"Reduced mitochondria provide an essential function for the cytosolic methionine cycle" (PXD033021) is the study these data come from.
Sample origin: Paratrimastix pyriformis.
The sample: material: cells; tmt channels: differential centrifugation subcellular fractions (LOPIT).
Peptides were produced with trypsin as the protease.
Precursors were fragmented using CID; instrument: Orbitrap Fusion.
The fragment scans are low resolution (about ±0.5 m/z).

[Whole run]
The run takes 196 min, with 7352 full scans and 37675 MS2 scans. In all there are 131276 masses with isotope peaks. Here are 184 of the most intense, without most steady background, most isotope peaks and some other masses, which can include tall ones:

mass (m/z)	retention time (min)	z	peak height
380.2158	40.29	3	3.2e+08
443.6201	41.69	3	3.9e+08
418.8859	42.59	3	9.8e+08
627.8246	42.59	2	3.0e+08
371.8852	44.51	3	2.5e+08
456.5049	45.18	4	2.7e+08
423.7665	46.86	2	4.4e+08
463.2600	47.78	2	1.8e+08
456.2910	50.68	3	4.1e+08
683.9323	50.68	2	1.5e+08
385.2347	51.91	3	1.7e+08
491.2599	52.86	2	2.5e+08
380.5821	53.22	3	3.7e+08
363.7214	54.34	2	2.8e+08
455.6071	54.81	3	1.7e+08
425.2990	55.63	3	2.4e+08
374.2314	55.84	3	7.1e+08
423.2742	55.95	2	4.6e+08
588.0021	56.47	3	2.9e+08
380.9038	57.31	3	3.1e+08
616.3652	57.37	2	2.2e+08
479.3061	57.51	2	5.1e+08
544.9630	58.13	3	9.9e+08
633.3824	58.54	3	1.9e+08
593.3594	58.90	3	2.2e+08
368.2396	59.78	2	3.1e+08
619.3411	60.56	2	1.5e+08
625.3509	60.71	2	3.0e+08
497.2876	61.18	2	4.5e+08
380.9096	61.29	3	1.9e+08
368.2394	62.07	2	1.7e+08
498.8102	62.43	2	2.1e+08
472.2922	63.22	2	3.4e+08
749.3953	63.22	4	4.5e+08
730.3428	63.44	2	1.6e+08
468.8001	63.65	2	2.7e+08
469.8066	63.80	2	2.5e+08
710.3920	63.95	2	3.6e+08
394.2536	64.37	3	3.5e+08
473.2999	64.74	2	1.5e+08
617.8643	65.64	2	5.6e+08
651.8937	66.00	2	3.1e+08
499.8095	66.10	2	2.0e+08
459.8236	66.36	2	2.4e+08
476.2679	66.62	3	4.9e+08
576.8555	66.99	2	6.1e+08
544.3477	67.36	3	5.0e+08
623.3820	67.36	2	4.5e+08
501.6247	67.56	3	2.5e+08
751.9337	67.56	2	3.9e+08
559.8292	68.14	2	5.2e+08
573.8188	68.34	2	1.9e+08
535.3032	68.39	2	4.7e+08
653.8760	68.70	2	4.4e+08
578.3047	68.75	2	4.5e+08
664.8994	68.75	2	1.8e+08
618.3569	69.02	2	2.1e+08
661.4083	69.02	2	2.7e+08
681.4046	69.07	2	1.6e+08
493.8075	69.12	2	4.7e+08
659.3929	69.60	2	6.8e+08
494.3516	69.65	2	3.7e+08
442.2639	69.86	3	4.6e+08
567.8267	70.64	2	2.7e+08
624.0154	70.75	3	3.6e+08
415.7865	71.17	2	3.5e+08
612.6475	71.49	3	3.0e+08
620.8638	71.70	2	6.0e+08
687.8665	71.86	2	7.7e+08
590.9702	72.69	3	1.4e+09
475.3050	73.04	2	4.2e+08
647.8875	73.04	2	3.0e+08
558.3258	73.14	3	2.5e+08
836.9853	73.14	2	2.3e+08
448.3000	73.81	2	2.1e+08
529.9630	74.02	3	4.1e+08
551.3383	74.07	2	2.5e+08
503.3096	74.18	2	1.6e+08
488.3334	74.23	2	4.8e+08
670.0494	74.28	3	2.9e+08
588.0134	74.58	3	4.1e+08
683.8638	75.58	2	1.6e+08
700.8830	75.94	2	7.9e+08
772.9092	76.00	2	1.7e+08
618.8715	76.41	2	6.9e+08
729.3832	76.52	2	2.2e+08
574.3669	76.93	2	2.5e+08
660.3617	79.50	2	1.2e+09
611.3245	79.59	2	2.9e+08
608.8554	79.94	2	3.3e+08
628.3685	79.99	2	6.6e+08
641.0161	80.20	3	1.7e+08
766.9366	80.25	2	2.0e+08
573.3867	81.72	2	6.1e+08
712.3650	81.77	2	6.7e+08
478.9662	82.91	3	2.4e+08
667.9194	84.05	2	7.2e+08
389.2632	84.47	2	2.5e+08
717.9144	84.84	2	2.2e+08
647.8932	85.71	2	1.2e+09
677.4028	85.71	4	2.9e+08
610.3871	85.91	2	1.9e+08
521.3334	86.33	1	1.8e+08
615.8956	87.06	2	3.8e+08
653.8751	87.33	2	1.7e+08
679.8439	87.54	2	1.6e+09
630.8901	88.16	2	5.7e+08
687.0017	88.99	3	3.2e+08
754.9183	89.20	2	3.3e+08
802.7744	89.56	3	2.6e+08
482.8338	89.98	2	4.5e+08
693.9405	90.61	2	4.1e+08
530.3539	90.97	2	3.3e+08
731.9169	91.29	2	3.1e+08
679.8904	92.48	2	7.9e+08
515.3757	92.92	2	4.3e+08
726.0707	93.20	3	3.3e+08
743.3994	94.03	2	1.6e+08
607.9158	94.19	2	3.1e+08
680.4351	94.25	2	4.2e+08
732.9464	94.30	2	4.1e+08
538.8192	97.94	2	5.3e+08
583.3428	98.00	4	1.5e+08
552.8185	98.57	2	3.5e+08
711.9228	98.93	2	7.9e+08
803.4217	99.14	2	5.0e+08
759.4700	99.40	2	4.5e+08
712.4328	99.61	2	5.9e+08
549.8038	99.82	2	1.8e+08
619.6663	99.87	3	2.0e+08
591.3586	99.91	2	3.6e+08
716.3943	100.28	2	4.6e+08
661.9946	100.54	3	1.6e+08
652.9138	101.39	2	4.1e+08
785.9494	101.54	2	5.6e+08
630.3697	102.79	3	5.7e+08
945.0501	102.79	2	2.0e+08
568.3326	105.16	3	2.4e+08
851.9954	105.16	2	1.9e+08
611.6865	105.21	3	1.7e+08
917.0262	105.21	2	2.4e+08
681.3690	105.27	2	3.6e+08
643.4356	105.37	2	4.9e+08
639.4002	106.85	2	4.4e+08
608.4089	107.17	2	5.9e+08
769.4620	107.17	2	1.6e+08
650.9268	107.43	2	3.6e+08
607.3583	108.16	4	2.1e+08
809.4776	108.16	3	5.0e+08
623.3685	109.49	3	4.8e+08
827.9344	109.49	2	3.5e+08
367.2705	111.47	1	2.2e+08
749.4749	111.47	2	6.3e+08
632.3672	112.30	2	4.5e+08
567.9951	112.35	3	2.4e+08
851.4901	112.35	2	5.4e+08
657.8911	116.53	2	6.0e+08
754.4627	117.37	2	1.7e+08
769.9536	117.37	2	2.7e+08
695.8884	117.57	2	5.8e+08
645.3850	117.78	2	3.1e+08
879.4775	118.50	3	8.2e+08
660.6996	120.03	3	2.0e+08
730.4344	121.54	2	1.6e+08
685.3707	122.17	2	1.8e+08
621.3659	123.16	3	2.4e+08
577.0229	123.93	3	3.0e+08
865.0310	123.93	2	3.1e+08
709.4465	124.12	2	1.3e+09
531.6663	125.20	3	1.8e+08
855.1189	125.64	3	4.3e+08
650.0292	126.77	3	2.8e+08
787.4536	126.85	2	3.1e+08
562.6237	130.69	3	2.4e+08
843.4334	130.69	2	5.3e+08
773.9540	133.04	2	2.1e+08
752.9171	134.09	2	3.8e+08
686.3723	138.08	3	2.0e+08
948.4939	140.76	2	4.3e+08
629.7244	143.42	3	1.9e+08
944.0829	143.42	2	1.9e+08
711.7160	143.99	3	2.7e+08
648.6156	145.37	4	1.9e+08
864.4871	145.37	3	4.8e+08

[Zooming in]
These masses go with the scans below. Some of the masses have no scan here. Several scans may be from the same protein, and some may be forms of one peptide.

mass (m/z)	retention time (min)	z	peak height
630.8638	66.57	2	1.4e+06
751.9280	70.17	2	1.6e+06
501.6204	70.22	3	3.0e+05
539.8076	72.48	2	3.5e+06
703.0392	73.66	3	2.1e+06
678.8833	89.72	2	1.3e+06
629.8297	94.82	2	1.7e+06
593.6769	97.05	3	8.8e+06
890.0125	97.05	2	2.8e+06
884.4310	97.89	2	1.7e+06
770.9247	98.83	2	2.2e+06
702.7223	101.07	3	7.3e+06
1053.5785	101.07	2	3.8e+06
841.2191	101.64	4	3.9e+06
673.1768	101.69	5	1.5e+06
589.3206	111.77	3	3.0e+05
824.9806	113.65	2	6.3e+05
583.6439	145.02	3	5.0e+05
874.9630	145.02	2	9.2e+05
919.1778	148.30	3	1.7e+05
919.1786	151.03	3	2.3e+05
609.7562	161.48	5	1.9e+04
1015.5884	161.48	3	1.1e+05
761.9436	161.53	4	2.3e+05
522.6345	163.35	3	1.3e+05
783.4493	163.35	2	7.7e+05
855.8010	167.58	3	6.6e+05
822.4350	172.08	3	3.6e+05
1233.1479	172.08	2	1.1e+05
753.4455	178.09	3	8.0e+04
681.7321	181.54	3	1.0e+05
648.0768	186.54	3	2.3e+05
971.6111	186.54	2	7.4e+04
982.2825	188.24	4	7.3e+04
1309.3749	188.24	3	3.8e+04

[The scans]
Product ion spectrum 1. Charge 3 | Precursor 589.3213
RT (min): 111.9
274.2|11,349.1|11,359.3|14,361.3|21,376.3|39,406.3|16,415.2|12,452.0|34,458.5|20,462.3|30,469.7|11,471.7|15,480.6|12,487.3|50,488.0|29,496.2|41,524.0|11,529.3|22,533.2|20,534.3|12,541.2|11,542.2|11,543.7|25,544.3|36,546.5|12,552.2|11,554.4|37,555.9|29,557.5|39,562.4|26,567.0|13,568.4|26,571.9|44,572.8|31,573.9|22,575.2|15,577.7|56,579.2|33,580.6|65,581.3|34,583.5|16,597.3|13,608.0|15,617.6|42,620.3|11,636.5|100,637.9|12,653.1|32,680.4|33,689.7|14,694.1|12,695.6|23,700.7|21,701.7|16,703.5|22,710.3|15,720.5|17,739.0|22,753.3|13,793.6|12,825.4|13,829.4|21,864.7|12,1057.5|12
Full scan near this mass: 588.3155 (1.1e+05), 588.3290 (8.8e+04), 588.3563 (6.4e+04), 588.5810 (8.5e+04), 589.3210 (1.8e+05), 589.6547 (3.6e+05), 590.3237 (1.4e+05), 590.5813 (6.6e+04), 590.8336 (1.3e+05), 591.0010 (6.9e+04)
Peak labels: y2 +VR at 274.2; y3 +S at 361.3; y4 +T at 462.3; y5 +A at 533.2; y6 +F at 680.4; y7 +L at 793.6; y8 +A at 864.7; b7 2+ at 452.0; b8 2+ +A at 487.3; b10 2+ +LF at 617.6; b11 2+ +A at 653.1; b12 2+ +T at 703.5; b4-H2O at 554.4; precursor-H2O 3+ at 583.5
Peptide matches:
  [+229.1629]-TGSPQMAALFATSVR [0.99]

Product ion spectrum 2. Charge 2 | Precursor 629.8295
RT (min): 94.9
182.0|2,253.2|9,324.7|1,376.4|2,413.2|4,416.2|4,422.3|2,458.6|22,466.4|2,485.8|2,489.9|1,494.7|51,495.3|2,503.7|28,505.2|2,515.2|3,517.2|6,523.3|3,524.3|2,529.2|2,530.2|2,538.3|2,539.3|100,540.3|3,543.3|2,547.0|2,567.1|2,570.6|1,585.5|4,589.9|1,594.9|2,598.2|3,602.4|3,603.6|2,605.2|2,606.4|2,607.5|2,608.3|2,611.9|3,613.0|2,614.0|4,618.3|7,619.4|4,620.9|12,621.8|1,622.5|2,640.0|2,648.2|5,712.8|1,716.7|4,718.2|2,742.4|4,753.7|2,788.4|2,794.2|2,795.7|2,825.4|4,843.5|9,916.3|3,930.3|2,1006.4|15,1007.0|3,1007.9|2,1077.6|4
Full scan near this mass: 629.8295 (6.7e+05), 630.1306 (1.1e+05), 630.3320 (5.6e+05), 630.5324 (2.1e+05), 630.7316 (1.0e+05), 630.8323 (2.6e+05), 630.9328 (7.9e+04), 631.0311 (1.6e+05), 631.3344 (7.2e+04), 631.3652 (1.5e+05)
Peak labels: y2 +AY at 253.2; y3 +Y at 416.2; y4 +T at 517.2; b5 at 742.4; b6 +T at 843.5; b7 +Y at 1006.4; b8 +A at 1077.6; b6-H2O at 825.4; precursor-H2O 2+ at 620.9
Peptide matches:
  [+229.1629]-AIEQATYAY [0.99]

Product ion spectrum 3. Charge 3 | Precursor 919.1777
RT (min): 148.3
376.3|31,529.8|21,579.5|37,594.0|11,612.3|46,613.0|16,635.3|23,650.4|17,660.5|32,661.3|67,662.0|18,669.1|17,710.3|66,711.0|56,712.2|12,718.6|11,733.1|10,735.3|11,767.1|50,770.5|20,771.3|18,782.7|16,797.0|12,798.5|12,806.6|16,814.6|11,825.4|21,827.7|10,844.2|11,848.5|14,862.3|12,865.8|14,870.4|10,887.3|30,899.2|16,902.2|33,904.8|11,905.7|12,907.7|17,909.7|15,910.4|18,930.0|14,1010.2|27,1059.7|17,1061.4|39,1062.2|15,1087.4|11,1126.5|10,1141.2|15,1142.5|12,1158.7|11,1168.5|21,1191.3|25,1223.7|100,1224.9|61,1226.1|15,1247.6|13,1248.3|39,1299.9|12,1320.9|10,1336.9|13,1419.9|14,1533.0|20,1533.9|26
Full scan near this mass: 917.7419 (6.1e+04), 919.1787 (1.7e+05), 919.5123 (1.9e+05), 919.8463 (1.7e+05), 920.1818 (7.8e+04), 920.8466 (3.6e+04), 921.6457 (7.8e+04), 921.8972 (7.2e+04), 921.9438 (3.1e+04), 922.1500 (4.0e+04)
Peak labels: y1 +K[+229.1629] at 376.3; y4 +SAT at 635.3; y6 +NV at 848.5; y8 +MM[+15.9949] at 1126.5; y9 +P at 1223.7; y10 +L at 1336.9; y10 2+ at 669.1; y11 2+ +V at 718.6; y14 2+ +VVY at 899.2; b4 at 612.3; b9 2+ at 579.5; b10 +Y at 1320.9; b10 2+ at 661.3; b11 +V at 1419.9; b11 2+ at 710.3; b12 +L at 1533.0; b12 2+ at 767.1; b17 2+ at 1061.4; b13-H2O 2+ at 806.6; y9 13C at 1224.9
Peptide matches:
  [+229.1629]-APLTSYPVVYVLPMM[+15.9949]NVSATK[+229.1629] [0.65]
  [+229.1629]-APLTSYPVVYVLPM[+15.9949]MNVSATK[+229.1629] [0.35]
These differ only in where the modification sits.

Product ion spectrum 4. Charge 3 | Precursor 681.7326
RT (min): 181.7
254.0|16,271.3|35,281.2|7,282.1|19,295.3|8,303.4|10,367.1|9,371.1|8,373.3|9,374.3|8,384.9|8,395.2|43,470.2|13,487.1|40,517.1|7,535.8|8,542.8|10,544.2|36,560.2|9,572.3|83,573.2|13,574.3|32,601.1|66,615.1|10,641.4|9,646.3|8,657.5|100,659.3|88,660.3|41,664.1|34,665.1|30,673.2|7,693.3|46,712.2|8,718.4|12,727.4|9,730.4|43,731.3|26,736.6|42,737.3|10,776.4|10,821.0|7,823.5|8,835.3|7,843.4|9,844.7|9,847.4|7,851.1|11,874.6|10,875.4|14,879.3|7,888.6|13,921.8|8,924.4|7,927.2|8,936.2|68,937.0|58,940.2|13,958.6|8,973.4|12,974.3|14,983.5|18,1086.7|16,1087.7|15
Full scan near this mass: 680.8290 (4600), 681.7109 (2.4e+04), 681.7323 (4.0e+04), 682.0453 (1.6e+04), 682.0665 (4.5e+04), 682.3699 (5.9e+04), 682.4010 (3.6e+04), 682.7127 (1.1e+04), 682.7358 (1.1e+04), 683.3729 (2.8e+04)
Peak labels: y5 at 572.3; y6 +S at 659.3; y7 +A at 730.4; y8 +L at 843.4; y11 2+ +LGG at 535.8; b4 at 718.4; b6 +VG at 874.6; b7 +V at 973.4; b8 +L at 1086.7; b10 2+ +GG at 601.1; b11 2+ +L at 657.5; b12 2+ +A at 693.3; b13 2+ +S at 736.6; y6-H2O at 641.4; b13-H2O 2+ at 727.4; y2 or b3 2+ at 303.4; y5 13C at 573.2; y6 13C at 660.3; y7 13C at 731.3
Peptide matches:
  [+229.1629]-FDLLVGVLGGLASPTAQR [0.99]

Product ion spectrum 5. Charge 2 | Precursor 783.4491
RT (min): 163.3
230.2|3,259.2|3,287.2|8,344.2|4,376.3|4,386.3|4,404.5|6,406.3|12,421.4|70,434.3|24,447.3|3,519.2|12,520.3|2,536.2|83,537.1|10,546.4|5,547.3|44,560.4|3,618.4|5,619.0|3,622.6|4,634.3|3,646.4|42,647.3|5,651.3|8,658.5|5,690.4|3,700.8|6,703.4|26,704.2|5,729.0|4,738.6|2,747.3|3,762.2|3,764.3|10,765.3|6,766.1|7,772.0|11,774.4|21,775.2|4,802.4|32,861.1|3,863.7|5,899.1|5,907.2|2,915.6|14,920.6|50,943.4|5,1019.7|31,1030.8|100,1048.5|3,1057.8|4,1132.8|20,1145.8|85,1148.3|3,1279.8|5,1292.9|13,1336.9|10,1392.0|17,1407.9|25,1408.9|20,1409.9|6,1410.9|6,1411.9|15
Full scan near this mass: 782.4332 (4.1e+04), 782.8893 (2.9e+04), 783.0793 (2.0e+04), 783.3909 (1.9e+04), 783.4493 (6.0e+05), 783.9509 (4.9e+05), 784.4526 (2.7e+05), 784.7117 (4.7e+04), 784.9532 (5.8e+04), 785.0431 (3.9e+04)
Peak labels: y3 +FVR at 421.4; y4 +D at 536.2; y5 +D at 651.3; y6 +L at 764.3; y7 +V at 863.7; y8 +G at 920.6; y9 +V at 1019.7; y10 +L at 1132.8; y11 +F at 1279.8; b1 +[+229.1629]-G at 287.2; b2 +F at 434.3; b3 +L at 547.3; b4 +V at 646.4; b5 +G at 703.4; b6 +V at 802.4; b7 +L at 915.6; b8 +D at 1030.8; b9 +D at 1145.8; b10 +F at 1292.9; b11 +V at 1392.0; y5-NH3 at 634.3; a1 at 259.2; a2 at 406.3; a4 at 618.4; y4-NH3 or a3 at 519.2; precursor-H2O 2+ at 774.4; y4 13C at 537.1; b4 13C at 647.3; b5 13C at 704.2; y6 13C at 765.3
Peptide matches:
  [+229.1629]-GFLVGVLDDFVR [0.99]

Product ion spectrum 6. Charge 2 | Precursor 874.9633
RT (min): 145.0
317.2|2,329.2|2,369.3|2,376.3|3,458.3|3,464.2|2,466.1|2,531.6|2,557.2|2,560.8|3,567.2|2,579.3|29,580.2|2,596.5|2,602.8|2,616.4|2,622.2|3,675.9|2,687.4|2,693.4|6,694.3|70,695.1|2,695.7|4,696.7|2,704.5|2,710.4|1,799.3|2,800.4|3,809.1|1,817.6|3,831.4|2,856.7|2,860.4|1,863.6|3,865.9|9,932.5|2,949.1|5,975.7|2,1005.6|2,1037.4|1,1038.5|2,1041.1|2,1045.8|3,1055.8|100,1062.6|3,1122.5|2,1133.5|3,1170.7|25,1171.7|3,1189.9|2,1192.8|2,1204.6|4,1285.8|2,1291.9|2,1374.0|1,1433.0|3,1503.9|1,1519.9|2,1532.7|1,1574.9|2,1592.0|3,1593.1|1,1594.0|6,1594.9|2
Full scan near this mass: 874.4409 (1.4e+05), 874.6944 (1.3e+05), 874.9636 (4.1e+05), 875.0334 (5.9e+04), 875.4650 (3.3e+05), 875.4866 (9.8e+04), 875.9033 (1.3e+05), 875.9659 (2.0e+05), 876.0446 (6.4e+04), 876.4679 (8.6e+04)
Peak labels: y5 at 616.4; y6 +A at 687.4; y7 +L at 800.4; y10 +PSA at 1055.8; y11 +D at 1170.7; b1 +[+229.1629]-S at 317.2; b2 +F at 464.2; b3 +D at 579.3; b4 +D at 694.3; b8 at 1062.6; b9 +A at 1133.5; b10 +A at 1204.6; b13 +WIA at 1574.9; precursor-H2O 2+ at 865.9; b3 13C at 580.2; b4 13C at 695.1; y11 13C at 1171.7
Peptide matches:
  [+229.1629]-SFDDPSALAAWIAR [0.99]

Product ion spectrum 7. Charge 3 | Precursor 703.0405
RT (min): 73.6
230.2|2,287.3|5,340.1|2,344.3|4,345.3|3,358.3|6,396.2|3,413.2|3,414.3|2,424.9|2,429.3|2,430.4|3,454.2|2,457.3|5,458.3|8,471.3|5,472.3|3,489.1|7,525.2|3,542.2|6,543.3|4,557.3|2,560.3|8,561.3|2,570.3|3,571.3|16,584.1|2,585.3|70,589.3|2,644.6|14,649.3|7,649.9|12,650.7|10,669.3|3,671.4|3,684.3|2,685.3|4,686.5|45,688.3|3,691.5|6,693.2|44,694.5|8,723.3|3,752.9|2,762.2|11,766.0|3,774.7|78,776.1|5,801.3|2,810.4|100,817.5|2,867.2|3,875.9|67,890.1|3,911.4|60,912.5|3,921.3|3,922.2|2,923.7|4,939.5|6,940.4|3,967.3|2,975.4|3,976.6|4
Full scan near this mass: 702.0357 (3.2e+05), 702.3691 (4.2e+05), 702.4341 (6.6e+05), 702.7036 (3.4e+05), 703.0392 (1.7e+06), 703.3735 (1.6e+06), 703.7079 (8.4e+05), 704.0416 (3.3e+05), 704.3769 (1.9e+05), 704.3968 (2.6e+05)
Peak labels: y10 2+ at 693.2; y11 2+ +Y at 774.7; y13 2+ +MA at 875.9; y14 2+ +A at 911.4; b3 +TGQ at 287.3; b5 +AM at 489.1; b6 +A at 560.3; b7 +Y at 723.3; b9 +SE at 939.5; b12 2+ +PEK[+229.1629] at 762.2; b15 2+ +PII at 923.7; y15-H2O 3+ at 644.6; b6-H2O at 542.2; y5 or y8 2+ at 585.3; b6 13C at 561.3; b9 13C at 940.4
Peptide matches:
  TGQAMAYSEPEK[+229.1629]PIISR [0.99]

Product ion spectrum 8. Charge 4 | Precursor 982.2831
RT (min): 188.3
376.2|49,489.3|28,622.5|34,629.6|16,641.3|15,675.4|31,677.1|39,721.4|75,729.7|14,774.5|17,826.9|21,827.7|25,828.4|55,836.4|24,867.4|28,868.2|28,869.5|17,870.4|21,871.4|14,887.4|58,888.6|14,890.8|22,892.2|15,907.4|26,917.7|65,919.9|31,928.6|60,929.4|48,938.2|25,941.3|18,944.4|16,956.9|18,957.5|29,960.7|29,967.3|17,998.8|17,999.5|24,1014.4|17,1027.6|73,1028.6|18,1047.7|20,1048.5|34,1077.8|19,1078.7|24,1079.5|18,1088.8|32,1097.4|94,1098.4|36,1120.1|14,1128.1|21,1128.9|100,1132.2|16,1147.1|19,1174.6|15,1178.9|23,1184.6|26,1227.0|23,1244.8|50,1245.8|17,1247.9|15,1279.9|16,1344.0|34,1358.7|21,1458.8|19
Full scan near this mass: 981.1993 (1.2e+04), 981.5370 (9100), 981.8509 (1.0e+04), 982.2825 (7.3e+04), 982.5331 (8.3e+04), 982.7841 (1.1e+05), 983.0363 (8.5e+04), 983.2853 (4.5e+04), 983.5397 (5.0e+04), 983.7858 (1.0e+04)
Peak labels: y1 +K[+229.1629] at 376.2; y2 +L at 489.3; y4 +DA at 675.4; y5 +V at 774.5; y6 +L at 887.4; y14 2+ at 867.4; y18 2+ at 1077.8; y19 2+ +T at 1128.1; y20 2+ +L at 1184.6; b5 at 641.3; b8 +TGA at 870.4; b20 2+ at 1047.7; b21 2+ +V at 1097.4; y6-H2O at 869.5; b18-H2O 2+ at 928.6; b8 13C at 871.4; y6 13C at 888.6
Peptide matches:
  [+229.1629]-VAGAITGANGESLSTLTTGYVPTADLADYLVDALK[+229.1629] [0.90]

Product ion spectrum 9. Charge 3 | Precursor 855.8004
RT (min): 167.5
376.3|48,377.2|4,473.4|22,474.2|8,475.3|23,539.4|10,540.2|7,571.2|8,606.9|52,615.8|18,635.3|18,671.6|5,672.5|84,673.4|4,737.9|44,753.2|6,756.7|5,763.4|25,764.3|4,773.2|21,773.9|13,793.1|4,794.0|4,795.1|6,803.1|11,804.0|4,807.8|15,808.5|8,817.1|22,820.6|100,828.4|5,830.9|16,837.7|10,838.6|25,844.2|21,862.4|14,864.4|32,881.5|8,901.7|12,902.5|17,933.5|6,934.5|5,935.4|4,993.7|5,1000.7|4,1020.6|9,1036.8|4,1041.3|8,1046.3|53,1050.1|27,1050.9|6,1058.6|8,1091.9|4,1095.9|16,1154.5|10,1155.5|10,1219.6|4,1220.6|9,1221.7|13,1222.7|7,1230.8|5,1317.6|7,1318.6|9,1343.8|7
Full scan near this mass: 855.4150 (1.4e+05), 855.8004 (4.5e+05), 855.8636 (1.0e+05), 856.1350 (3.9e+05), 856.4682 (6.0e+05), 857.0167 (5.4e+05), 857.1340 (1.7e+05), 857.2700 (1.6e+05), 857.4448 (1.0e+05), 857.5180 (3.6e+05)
Peak labels: y1 +K[+229.1629] at 376.3; y2 +V at 475.3; y3 +C[+57.0215] at 635.3; y4 +Q at 763.4; y5 +G at 820.6; y6 +L at 933.5; y7 +S at 1020.6; b6 at 862.4; b8 +PV at 1058.6; b10 +TA at 1230.8; b10 2+ at 615.8; b11 +L at 1343.8; b11 2+ at 672.5; b12 2+ +M at 737.9; b14 2+ +AS at 817.1; b16 2+ +LG at 902.5; b18 2+ +QC[+57.0215] at 1046.3; b19 2+ +V at 1095.9; y13-H2O 2+ at 795.1; b10-H2O 2+ at 606.9; b15-H2O 2+ at 864.4; b13 2+ or b5-H2O at 773.2; y1 13C at 377.2; y4 13C at 764.3
Peptide matches:
  [+229.1629]-TMLDTAPVTALMASLGQC[+57.0215]VK[+229.1629] [0.99]

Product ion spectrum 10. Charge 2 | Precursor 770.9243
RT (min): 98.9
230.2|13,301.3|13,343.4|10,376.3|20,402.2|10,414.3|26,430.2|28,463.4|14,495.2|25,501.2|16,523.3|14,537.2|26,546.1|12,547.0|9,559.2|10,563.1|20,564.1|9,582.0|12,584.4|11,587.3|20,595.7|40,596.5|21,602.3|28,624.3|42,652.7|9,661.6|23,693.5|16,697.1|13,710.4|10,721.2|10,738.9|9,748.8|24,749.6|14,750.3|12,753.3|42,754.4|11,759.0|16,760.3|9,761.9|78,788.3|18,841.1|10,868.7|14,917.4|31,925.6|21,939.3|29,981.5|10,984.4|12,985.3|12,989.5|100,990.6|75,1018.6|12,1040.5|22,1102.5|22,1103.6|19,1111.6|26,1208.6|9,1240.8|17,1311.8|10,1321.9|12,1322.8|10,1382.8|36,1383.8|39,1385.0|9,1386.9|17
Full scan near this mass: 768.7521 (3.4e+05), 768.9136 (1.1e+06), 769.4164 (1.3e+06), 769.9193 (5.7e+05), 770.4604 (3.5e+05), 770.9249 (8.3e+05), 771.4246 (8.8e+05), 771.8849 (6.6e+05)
Peak labels: y1 +K[+229.1629] at 376.3; y2 +F at 523.3; y3 +T at 624.3; y4 +E at 753.3; y6 +TW at 1040.5; y7 +A at 1111.6; b1 +[+229.1629]-A at 301.3; b2 +E at 430.2; b3 +A at 501.2; b4 +T at 602.3; b5 +W at 788.3; b6 +E at 917.4; b4-H2O at 584.4; a2 at 402.2; precursor-H2O 2+ at 761.9; y4 13C at 754.4
Peptide matches:
  [+229.1629]-AEATWETFK[+229.1629] [0.99]

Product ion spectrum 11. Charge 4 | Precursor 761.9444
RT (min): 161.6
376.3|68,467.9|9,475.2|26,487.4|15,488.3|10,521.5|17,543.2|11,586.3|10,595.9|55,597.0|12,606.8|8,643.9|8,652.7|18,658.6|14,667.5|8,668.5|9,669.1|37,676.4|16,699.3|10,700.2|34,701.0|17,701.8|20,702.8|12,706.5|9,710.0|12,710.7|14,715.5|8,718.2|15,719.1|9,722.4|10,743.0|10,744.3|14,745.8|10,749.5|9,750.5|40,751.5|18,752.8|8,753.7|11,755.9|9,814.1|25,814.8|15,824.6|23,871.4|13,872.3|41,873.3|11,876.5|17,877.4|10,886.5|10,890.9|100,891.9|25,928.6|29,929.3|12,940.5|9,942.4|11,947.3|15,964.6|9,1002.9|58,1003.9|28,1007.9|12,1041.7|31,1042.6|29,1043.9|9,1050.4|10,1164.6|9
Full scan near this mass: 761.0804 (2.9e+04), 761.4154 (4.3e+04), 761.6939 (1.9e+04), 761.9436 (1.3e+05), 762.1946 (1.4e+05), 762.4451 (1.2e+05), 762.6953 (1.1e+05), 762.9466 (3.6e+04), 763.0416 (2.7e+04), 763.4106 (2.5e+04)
Peak labels: y1 +K[+229.1629] at 376.3; y2 +V at 475.2; y7 at 1041.7; y7 2+ at 521.5; y10 2+ +VEK[+229.1629] at 814.1; y11 2+ +D at 871.4; b4 at 676.4; b6 +SI at 876.5; b7 +A at 947.3; b9 2+ +NE at 595.9; b11 2+ +LD at 710.0; b14 2+ +VEK[+229.1629] at 1002.9; y3-NH3 at 586.3; b12-H2O 2+ at 750.5; y14 3+ or y8 2+ at 700.2; b6 13C at 877.4
Peptide matches:
  [+229.1629]-DLFASIANELDVEK[+229.1629]PILDQVK[+229.1629] [0.99]

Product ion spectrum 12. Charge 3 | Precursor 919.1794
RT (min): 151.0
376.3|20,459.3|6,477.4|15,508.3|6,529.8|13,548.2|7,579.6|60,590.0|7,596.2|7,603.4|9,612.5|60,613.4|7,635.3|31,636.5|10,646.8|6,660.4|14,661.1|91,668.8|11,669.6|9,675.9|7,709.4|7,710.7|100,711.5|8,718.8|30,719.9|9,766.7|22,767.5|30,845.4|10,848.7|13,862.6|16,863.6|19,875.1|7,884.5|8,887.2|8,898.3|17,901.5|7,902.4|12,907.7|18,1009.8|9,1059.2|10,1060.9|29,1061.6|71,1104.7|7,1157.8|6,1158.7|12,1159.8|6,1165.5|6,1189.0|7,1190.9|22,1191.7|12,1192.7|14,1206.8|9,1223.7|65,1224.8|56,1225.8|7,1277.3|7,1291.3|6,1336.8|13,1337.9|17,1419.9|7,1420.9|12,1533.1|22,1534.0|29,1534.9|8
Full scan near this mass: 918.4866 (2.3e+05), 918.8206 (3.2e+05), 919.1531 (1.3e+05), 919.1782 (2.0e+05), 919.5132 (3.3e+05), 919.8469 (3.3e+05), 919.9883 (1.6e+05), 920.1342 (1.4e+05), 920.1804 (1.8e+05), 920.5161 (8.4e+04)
Peak labels: y1 +K[+229.1629] at 376.3; y2 +T at 477.4; y4 +SA at 635.3; y6 +NV at 848.7; y9 +PMM[+15.9949] at 1223.7; y10 +L at 1336.8; y10 2+ at 668.8; y11 2+ +V at 718.8; b4 at 612.5; b6 +SY at 862.6; b9 +PVV at 1157.8; b9 2+ at 579.6; b10 2+ +Y at 661.1; b11 +V at 1419.9; b11 2+ at 710.7; b18 2+ at 1104.7; b20 2+ +AT at 1190.9; y2-H2O at 459.3; y11-H2O 2+ at 709.4; b4 13C at 613.4; y4 13C at 636.5; y9 13C at 1224.8
Peptide matches:
  [+229.1629]-APLTSYPVVYVLPMM[+15.9949]NVSATK[+229.1629] [0.70]
  [+229.1629]-APLTSYPVVYVLPM[+15.9949]MNVSATK[+229.1629] [0.30]
These differ only in where the modification sits.

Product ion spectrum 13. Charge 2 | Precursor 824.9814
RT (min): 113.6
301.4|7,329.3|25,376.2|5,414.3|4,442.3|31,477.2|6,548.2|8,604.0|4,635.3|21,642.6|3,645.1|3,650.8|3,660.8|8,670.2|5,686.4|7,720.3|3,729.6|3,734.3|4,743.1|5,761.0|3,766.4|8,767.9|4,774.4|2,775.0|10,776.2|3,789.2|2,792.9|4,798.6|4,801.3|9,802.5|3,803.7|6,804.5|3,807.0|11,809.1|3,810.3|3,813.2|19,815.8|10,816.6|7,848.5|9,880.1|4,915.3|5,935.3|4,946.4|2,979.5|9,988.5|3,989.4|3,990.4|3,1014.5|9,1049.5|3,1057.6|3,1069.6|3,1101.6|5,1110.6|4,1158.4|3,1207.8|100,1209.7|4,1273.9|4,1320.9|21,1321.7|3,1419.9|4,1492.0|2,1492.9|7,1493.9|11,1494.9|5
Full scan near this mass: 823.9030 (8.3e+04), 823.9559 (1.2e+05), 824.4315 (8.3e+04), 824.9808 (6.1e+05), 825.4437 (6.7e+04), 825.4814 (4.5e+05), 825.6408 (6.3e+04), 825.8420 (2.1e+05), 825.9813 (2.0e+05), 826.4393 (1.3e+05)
Peak labels: y1 +K[+229.1629] at 376.2; y2 +T at 477.2; y3 +A at 548.2; y4 +S at 635.3; y5 +V at 734.3; y6 +N at 848.5; y7 +M at 979.5; y8 +M at 1110.6; y9 +P at 1207.8; y10 +L at 1320.9; y10 2+ at 660.8; b1 +[+229.1629]-V at 329.3; b2 +L at 442.3; b4 +PM at 670.2; b5 +M at 801.3; b6 +N at 915.3; b7 +V at 1014.5; b8 +S at 1101.6; a2 at 414.3; precursor-H2O 2+ at 815.8; y10 13C at 1321.7
Peptide matches:
  [+229.1629]-VLPMMNVSATK[+229.1629] [0.99]

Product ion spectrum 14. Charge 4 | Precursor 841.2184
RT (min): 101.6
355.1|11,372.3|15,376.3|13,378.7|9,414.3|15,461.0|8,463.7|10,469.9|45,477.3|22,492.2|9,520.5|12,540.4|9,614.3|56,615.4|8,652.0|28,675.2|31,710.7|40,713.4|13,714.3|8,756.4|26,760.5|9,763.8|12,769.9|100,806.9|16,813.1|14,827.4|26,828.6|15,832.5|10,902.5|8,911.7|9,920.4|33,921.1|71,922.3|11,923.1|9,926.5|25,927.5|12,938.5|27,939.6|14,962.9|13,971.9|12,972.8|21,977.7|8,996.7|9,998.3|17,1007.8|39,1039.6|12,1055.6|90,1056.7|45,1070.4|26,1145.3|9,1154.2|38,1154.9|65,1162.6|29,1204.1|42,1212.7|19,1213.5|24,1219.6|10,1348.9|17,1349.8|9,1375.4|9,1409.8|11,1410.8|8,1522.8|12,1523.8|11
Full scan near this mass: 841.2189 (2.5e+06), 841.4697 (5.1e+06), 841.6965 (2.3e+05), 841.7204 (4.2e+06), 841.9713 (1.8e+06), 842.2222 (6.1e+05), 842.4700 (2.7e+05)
Peak labels: y1 +K[+229.1629] at 376.3; y2 +T at 477.3; y3 +H at 614.3; y4 +V at 713.4; y6 +PQ at 938.5; y6 2+ at 469.9; y7 +T at 1039.6; y7 2+ at 520.5; y10 +PLV at 1348.9; y10 2+ at 675.2; y11 2+ +A at 710.7; y15 2+ at 920.4; y16 3+ +L at 652.0; y18 2+ +GE at 1070.4; y20 2+ +PA at 1154.2; y20 3+ at 769.9; y21 3+ +E at 813.1; b2 +[+229.1629]-AA at 372.3; b4 +PA at 540.4; b6 +TD at 756.4; b7 +A at 827.4; b7 2+ at 414.3; b8 +V at 926.5; b9 +E at 1055.6; b13 at 1409.8; b14 +L at 1522.8; b18 2+ at 971.9; b19 2+ +A at 1007.8; b22 2+ +PLV at 1162.6; b23 2+ +T at 1212.7; y6-H2O 2+ at 461.0; y15-H2O 2+ at 911.7; y3 13C at 615.4; y4 13C at 714.3; b8 13C at 927.5; y6 13C at 939.6; b9 13C at 1056.7; y10 13C at 1349.8; b13 13C at 1410.8; b14 13C at 1523.8
Peptide matches:
  [+229.1629]-AAPATDAVEPAGELPSHVAPLVTPQVHTK[+229.1629] [0.99]

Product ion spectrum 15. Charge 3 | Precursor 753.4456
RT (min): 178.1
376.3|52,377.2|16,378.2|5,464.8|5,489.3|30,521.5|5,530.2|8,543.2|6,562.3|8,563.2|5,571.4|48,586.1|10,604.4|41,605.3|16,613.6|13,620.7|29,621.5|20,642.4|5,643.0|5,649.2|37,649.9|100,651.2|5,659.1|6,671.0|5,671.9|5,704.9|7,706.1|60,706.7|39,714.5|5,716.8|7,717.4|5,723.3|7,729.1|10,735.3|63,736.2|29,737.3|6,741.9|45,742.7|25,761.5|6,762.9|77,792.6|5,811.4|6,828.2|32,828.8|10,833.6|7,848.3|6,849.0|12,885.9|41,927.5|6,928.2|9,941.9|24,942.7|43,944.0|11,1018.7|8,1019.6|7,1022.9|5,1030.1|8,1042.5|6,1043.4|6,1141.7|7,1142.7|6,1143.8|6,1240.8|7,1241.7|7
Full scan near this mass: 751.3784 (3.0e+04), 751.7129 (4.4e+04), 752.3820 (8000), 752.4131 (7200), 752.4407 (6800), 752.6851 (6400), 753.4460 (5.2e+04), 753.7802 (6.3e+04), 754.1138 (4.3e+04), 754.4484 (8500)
Peak labels: y1 +K[+229.1629] at 376.3; y2 +I at 489.3; y3 +D at 604.4; y4 +M at 735.3; y7 +GLL at 1018.7; b4 at 613.6; b7 +QSV at 927.5; b8 +D at 1042.5; b9 +V at 1141.7; b9 2+ at 571.4; b10 +V at 1240.8; b10 2+ at 620.7; b11 2+ +G at 649.2; b12 2+ +L at 706.1; b13 2+ +L at 762.9; b14 2+ +M at 828.2; b15 2+ +D at 885.9; b16 2+ +I at 941.9; y4-H2O at 717.4; b6-NH3 at 811.4; b9-H2O 2+ at 562.3; y1 13C at 377.2; y3 13C at 605.3; y4 13C at 736.2
Peptide matches:
  [+229.1629]-NGVLQSVDVVGLLMDIK[+229.1629] [0.99]

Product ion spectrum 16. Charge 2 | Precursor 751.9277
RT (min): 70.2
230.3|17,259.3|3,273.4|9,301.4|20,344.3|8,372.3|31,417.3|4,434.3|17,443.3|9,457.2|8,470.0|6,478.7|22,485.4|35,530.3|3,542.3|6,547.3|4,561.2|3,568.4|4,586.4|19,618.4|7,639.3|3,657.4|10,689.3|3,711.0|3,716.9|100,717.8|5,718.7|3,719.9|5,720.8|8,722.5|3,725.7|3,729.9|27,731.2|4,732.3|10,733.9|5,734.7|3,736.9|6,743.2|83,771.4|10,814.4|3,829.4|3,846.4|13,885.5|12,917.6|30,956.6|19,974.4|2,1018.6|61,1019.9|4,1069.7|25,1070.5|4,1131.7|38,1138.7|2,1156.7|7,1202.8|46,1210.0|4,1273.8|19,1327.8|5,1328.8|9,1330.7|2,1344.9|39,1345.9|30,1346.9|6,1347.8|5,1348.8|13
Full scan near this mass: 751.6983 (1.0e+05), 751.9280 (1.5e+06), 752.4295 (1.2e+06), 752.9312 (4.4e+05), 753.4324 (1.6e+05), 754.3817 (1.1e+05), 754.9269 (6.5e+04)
Peak labels: y4 at 434.3; y5 +I at 547.3; y6 +A at 618.4; y7 +N at 732.3; y8 +N at 846.4; y9 +A at 917.6; y10 +T at 1018.6; y11 +L at 1131.7; y12 +A at 1202.8; b1 +[+229.1629]-A at 301.4; b2 +A at 372.3; b3 +L at 485.4; b4 +T at 586.4; b5 +A at 657.4; b6 +N at 771.4; b7 +N at 885.5; b8 +A at 956.6; b9 +I at 1069.7; b10 +S at 1156.7; b12 +AT at 1328.8; y2-NH3 at 259.3; y4-NH3 at 417.3; y5-NH3 at 530.3; y8-NH3 at 829.4; b4-H2O at 568.4; b5-H2O at 639.3; b10-H2O at 1138.7; a1 at 273.4; a2 at 344.3; precursor-H2O 2+ at 743.2
Peptide matches:
  [+229.1629]-AALTANNAISATR [0.99]

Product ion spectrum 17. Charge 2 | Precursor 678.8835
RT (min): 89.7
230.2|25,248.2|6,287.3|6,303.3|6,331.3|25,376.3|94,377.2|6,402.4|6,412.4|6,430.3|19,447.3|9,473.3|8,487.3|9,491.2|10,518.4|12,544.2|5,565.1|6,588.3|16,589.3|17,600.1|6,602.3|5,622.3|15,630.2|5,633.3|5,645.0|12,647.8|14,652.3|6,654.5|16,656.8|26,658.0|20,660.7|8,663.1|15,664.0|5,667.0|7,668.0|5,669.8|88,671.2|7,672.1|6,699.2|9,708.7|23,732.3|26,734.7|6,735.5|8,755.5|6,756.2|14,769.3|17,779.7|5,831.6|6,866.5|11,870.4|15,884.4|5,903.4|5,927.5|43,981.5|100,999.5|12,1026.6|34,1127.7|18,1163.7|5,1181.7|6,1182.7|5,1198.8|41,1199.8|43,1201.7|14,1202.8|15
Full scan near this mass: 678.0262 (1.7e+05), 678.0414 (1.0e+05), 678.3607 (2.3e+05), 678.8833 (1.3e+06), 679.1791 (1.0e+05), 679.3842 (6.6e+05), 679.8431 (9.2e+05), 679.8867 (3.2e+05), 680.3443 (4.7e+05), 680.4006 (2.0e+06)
Peak labels: y1 +K[+229.1629] at 376.3; y2 +D at 491.2; y3 +M at 622.3; y4 +F at 769.3; y5 +T at 870.4; y6 +G at 927.5; y7 +V at 1026.6; b1 +[+229.1629]-T at 331.3; b2 +V at 430.3; b3 +G at 487.3; b4 +T at 588.3; b5 +F at 735.5; b6 +M at 866.5; b7 +D at 981.5; y2-H2O at 473.3; b2-H2O at 412.4; a1 at 303.3; a2 at 402.4; precursor-H2O 2+ at 669.8; y1 13C at 377.2
Peptide matches:
  [+229.1629]-TVGTFMDK[+229.1629] [0.99]

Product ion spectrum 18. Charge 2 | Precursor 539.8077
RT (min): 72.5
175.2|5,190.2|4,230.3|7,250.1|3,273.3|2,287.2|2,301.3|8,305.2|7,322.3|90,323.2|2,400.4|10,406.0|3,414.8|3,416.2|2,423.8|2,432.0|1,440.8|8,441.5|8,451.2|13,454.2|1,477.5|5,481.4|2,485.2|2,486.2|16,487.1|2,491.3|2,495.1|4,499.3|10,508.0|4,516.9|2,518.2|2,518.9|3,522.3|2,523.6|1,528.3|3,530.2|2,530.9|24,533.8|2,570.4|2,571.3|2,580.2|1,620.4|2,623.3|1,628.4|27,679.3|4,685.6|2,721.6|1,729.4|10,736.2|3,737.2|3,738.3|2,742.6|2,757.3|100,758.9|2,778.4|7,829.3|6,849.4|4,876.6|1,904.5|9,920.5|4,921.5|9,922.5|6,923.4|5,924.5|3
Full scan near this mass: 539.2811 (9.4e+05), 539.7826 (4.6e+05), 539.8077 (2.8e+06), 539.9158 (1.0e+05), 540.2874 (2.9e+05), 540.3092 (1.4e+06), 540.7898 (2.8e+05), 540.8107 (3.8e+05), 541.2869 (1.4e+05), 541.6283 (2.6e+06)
Peak labels: y1 +R at 175.2; y2 +F at 322.3; y3 +E at 451.2; y5 +LD at 679.3; y6 +V at 778.4; b1 +[+229.1629]-A at 301.3; b2 +V at 400.4; b4 +LD at 628.4; b5 +E at 757.3; b6 +F at 904.5; y2-NH3 at 305.2; a1 at 273.3; a5 at 729.4; precursor-H2O 2+ at 530.9
Peptide matches:
  [+229.1629]-AVLDEFR [0.60]

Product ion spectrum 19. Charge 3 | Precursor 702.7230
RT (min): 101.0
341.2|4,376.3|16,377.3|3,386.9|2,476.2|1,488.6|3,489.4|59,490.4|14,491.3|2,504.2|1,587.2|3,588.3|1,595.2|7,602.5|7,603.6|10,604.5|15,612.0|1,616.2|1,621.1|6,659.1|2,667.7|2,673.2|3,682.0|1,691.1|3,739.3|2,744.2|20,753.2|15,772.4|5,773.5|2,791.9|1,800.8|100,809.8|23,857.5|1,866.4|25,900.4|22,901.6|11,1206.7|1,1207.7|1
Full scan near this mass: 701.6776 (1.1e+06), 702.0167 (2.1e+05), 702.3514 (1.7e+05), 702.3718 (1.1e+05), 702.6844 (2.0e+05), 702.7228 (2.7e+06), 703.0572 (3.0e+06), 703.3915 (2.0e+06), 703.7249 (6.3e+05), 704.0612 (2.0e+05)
Peak labels: y1 +K[+229.1629] at 376.3; y2 +I at 489.4; y3 +I at 602.5; y8 at 1206.7; y8 2+ at 603.6; b5 at 673.2; b6 +V at 772.4; b6 2+ at 386.9; b7 +Q at 900.4; b10 2+ +PQD at 621.1; b12 2+ +YT at 753.2; b13 2+ +I at 809.8; y9-H2O 2+ at 659.1; b13-H2O 2+ at 800.8; y5 or b14 2+ at 866.4; y1 13C at 377.3; y2 13C at 490.4; b6 13C at 773.5; b7 13C at 901.6; y8 13C at 1207.7
Peptide matches:
  [+229.1629]-AEGEGVQPQDYTIIK[+229.1629] [0.99]

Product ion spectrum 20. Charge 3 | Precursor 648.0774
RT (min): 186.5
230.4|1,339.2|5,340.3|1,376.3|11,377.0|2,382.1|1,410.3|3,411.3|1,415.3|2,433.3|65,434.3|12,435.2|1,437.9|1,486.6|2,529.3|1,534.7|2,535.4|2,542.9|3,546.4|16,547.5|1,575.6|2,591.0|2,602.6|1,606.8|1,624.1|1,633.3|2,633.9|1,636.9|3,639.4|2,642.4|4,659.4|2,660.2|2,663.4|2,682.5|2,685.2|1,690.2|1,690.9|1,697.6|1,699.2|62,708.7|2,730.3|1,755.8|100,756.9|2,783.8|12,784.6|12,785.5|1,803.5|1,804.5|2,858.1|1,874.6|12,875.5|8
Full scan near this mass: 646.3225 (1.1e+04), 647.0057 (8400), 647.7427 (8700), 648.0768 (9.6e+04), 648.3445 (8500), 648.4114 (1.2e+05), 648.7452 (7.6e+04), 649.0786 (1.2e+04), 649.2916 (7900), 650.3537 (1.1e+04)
Peak labels: y1 +K[+229.1629] at 376.3; y2 +G at 433.3; y3 +L at 546.4; y4 +L at 659.4; b6 at 874.6; b8 2+ +PL at 542.9; b11 2+ +QAL at 699.2; b12 2+ +L at 755.8; b13 2+ +G at 783.8; y2-H2O at 415.3; b10-H2O 2+ at 633.3; y2 13C at 434.3; y3 13C at 547.5; b6 13C at 875.5
Peptide matches:
  [+229.1629]-IFEALAPLQALLGK[+229.1629] [0.99]

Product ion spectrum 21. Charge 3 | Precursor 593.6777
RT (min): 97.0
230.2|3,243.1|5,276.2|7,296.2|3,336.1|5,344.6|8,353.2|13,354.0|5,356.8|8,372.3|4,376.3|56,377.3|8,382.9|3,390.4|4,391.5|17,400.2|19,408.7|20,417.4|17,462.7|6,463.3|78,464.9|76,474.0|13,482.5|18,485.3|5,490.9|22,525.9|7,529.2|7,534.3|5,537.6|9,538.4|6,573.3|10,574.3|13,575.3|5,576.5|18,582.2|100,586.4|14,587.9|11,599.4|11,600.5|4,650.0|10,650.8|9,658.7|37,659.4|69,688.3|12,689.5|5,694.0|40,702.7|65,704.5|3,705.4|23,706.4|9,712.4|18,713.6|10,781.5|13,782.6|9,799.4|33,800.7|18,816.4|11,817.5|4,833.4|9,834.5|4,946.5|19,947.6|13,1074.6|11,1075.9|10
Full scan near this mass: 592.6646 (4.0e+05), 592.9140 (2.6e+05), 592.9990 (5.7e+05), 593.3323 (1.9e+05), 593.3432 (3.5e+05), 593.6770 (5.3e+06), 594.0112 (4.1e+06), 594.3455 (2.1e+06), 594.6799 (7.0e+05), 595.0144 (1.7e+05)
Peak labels: y1 +K[+229.1629] at 376.3; y2 +S at 463.3; y3 2+ +Q at 296.2; y4 +N at 705.4; y4 2+ at 353.2; y5 +Q at 833.4; y5 2+ at 417.4; y6 2+ +F at 490.9; y7 2+ +S at 534.3; y10 2+ +LNL at 704.5; b2 +[+229.1629]-AA at 372.3; b3 +L at 485.3; b4 +N at 599.4; b5 +L at 712.4; b6 +S at 799.4; b6 2+ at 400.2; b7 +F at 946.5; b7 2+ at 474.0; b8 +Q at 1074.6; b10 2+ +NQ at 658.7; b11 2+ +S at 702.7; y3-NH3 at 574.3; y4-NH3 at 688.3; y5-NH3 at 816.4; b6-H2O at 781.5; b7-H2O 2+ at 464.9; b10-H2O 2+ at 650.0; precursor-H2O 3+ at 587.9; y1 13C at 377.3; y3-NH3 13C at 575.3; b4 13C at 600.5; y4-NH3 13C at 689.5; y4 13C at 706.4; b5 13C at 713.6; y5-NH3 13C at 817.5; y5 13C at 834.5; b7 13C at 947.6
Peptide matches:
  [+229.1629]-AALNLSFQNQSK[+229.1629] [0.99]

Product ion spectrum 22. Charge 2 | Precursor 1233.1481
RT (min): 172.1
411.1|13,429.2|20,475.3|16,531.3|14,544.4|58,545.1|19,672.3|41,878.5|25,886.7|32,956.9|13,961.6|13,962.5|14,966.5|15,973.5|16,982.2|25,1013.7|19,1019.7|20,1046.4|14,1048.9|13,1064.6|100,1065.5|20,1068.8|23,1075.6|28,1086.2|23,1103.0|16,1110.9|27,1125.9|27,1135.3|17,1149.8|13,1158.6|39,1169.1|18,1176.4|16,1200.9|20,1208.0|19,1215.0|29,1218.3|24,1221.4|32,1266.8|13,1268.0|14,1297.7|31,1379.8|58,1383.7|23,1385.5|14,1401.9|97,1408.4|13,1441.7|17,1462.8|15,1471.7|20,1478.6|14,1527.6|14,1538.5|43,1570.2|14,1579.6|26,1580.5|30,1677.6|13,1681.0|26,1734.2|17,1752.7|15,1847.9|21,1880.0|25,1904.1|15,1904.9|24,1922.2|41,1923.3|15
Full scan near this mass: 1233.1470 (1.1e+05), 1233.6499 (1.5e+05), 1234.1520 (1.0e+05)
Peak labels: y4 at 531.3; y7 +LFS at 878.5; y9 +GE at 1064.6; y11 +SD at 1266.8; y12 +L at 1379.8; y15 +TSI at 1681.0; y17 +QI at 1922.2; y17 2+ at 961.6; b2 +[+229.1629]-QA at 429.2; b3 +D at 544.4; b4 +Q at 672.3; b6 +IT at 886.7; b7 +S at 973.5; b11 at 1401.9; b15 at 1847.9; y17-H2O at 1904.1; b2-H2O at 411.1; b8-H2O at 1068.8; b11-H2O at 1383.7; b12-NH3 at 1441.7; y9 13C at 1065.5; y17 13C at 1923.3
Peptide matches:
  [+229.1629]-QADQITSILSDGELFSGWIR [0.99]

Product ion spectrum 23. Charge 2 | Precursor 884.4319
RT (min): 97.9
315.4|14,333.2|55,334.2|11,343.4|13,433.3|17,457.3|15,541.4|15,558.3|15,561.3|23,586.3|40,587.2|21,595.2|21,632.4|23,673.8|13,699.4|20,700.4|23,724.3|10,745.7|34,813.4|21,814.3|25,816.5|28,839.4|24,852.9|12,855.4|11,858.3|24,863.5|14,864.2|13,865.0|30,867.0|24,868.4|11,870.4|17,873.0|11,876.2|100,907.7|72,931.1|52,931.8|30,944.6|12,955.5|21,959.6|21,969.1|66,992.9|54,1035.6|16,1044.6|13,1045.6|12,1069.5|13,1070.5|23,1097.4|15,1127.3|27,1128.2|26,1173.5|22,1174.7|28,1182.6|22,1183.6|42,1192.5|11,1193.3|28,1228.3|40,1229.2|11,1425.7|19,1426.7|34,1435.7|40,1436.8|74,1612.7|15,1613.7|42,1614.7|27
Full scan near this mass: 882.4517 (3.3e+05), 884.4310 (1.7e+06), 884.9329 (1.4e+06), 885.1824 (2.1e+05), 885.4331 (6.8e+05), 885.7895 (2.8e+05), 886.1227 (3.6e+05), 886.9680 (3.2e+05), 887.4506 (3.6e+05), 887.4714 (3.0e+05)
Peak labels: y3 +SAR at 333.2; y5 +FD at 595.2; y6 +E at 724.3; y8 +AC[+57.0215] at 955.5; y9 +N at 1069.5; y10 +L at 1182.6; y12 +NE at 1425.7; b1 +[+229.1629]-L at 343.4; b2 +N at 457.3; b3 +E at 586.3; b4 +L at 699.4; b5 +N at 813.4; b7 +AC[+57.0215] at 1044.6; b8 +E at 1173.5; b10 +FD at 1435.7; a1 at 315.4; a3 at 558.3; precursor-NH3 2+ at 876.2; b3 13C at 587.2
Peptide matches:
  [+229.1629]-LNELNAC[+57.0215]EFDSAR [0.99]

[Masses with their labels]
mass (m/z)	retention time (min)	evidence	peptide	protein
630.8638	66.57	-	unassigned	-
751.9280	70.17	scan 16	[+229.1629]-AALTANNAISATR	Uncharacterized protein (A0ABQ8US66)
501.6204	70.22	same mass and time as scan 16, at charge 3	[+229.1629]-AALTANNAISATR	Uncharacterized protein (A0ABQ8US66)
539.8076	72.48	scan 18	[+229.1629]-AVLDEFR (uncertain)	Uncharacterized protein (A0ABQ8US66), if the peptide is right
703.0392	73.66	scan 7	TGQAMAYSEPEK[+229.1629]PIISR	leucine--tRNA ligase (A0ABQ8URH5)
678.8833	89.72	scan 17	[+229.1629]-TVGTFMDK[+229.1629]	Uncharacterized protein (A0ABQ8US66)
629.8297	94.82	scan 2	[+229.1629]-AIEQATYAY	leucine--tRNA ligase (A0ABQ8URH5)
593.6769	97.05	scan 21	[+229.1629]-AALNLSFQNQSK[+229.1629]	leucine--tRNA ligase (A0ABQ8URH5)
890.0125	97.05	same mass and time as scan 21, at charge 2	[+229.1629]-AALNLSFQNQSK[+229.1629]	leucine--tRNA ligase (A0ABQ8URH5)
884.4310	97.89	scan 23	[+229.1629]-LNELNAC[+57.0215]EFDSAR	Pre-rRNA-processing protein RIX1 N-terminal domain-containing protein (A0ABQ8UVU8)
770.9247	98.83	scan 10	[+229.1629]-AEATWETFK[+229.1629]	Uncharacterized protein (A0ABQ8US66)
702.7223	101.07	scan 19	[+229.1629]-AEGEGVQPQDYTIIK[+229.1629]	leucine--tRNA ligase (A0ABQ8URH5)
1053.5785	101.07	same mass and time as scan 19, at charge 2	[+229.1629]-AEGEGVQPQDYTIIK[+229.1629]	leucine--tRNA ligase (A0ABQ8URH5)
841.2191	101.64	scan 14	[+229.1629]-AAPATDAVEPAGELPSHVAPLVTPQVHTK[+229.1629]	leucine--tRNA ligase (A0ABQ8URH5)
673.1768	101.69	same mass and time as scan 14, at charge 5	[+229.1629]-AAPATDAVEPAGELPSHVAPLVTPQVHTK[+229.1629]	leucine--tRNA ligase (A0ABQ8URH5)
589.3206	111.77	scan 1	[+229.1629]-TGSPQMAALFATSVR	Uncharacterized protein (A0ABQ8US66)
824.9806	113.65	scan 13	[+229.1629]-VLPMMNVSATK[+229.1629]	leucine--tRNA ligase (A0ABQ8URH5)
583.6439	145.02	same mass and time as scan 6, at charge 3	[+229.1629]-SFDDPSALAAWIAR	Pre-rRNA-processing protein RIX1 N-terminal domain-containing protein (A0ABQ8UVU8)
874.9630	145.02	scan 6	[+229.1629]-SFDDPSALAAWIAR	Pre-rRNA-processing protein RIX1 N-terminal domain-containing protein (A0ABQ8UVU8)
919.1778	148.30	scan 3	[+229.1629]-APLTSYPVVYVLPMM[+15.9949]NVSATK[+229.1629] (site uncertain)	leucine--tRNA ligase (A0ABQ8URH5)
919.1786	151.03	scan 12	[+229.1629]-APLTSYPVVYVLPMM[+15.9949]NVSATK[+229.1629] (site uncertain)	leucine--tRNA ligase (A0ABQ8URH5)
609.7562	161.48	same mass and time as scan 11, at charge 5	[+229.1629]-DLFASIANELDVEK[+229.1629]PILDQVK[+229.1629]	Uncharacterized protein (A0ABQ8US66)
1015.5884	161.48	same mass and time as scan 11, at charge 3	[+229.1629]-DLFASIANELDVEK[+229.1629]PILDQVK[+229.1629]	Uncharacterized protein (A0ABQ8US66)
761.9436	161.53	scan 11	[+229.1629]-DLFASIANELDVEK[+229.1629]PILDQVK[+229.1629]	Uncharacterized protein (A0ABQ8US66)
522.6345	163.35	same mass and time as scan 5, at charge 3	[+229.1629]-GFLVGVLDDFVR	Uncharacterized protein (A0ABQ8US66)
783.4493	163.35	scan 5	[+229.1629]-GFLVGVLDDFVR	Uncharacterized protein (A0ABQ8US66)
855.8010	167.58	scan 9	[+229.1629]-TMLDTAPVTALMASLGQC[+57.0215]VK[+229.1629]	Uncharacterized protein (A0ABQ8US66)
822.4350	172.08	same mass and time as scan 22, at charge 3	[+229.1629]-QADQITSILSDGELFSGWIR	Uncharacterized protein (A0ABQ8US66)
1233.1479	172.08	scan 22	[+229.1629]-QADQITSILSDGELFSGWIR	Uncharacterized protein (A0ABQ8US66)
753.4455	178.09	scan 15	[+229.1629]-NGVLQSVDVVGLLMDIK[+229.1629]	Uncharacterized protein (A0ABQ8US66)
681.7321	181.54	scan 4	[+229.1629]-FDLLVGVLGGLASPTAQR	Uncharacterized protein (A0ABQ8US66)
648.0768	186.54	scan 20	[+229.1629]-IFEALAPLQALLGK[+229.1629]	Uncharacterized protein (A0ABQ8US66)
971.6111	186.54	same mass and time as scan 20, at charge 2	[+229.1629]-IFEALAPLQALLGK[+229.1629]	Uncharacterized protein (A0ABQ8US66)
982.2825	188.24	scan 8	[+229.1629]-VAGAITGANGESLSTLTTGYVPTADLADYLVDALK[+229.1629]	Uncharacterized protein (A0ABQ8US66)
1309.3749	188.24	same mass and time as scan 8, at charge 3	[+229.1629]-VAGAITGANGESLSTLTTGYVPTADLADYLVDALK[+229.1629]	Uncharacterized protein (A0ABQ8US66)

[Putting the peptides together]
- Scans 1, 4, 5, 8, 9, 10, 11, 15, 16, 17, 20 and 22: 12 peptides of Uncharacterized protein (PAPYR_1802, A0ABQ8US66). These scans cover residues 444-461, 1215-1236, 1320-1339, 1703-1715, 1935-1949, 2067-2078, 2414-2434, 2749-2783, 2944-2963, 4408-4424 and 4830-4838 of its 9875 residues. Scan 18 may belong here too.
- Scans 2, 3, 7, 12, 13, 14, 19 and 21: 7 peptides of leucine--tRNA ligase (PAPYR_1880, A0ABQ8URH5). These scans cover residues 286-300, 361-372, 398-418, 535-551, 874-882 and 1110-1138 of its 1165 residues.
- Scans 6 and 23: 2 peptides of Pre-rRNA-processing protein RIX1 N-terminal domain-containing protein (PAPYR_251, A0ABQ8UVU8). These scans cover residues 31-57 of its 953 residues.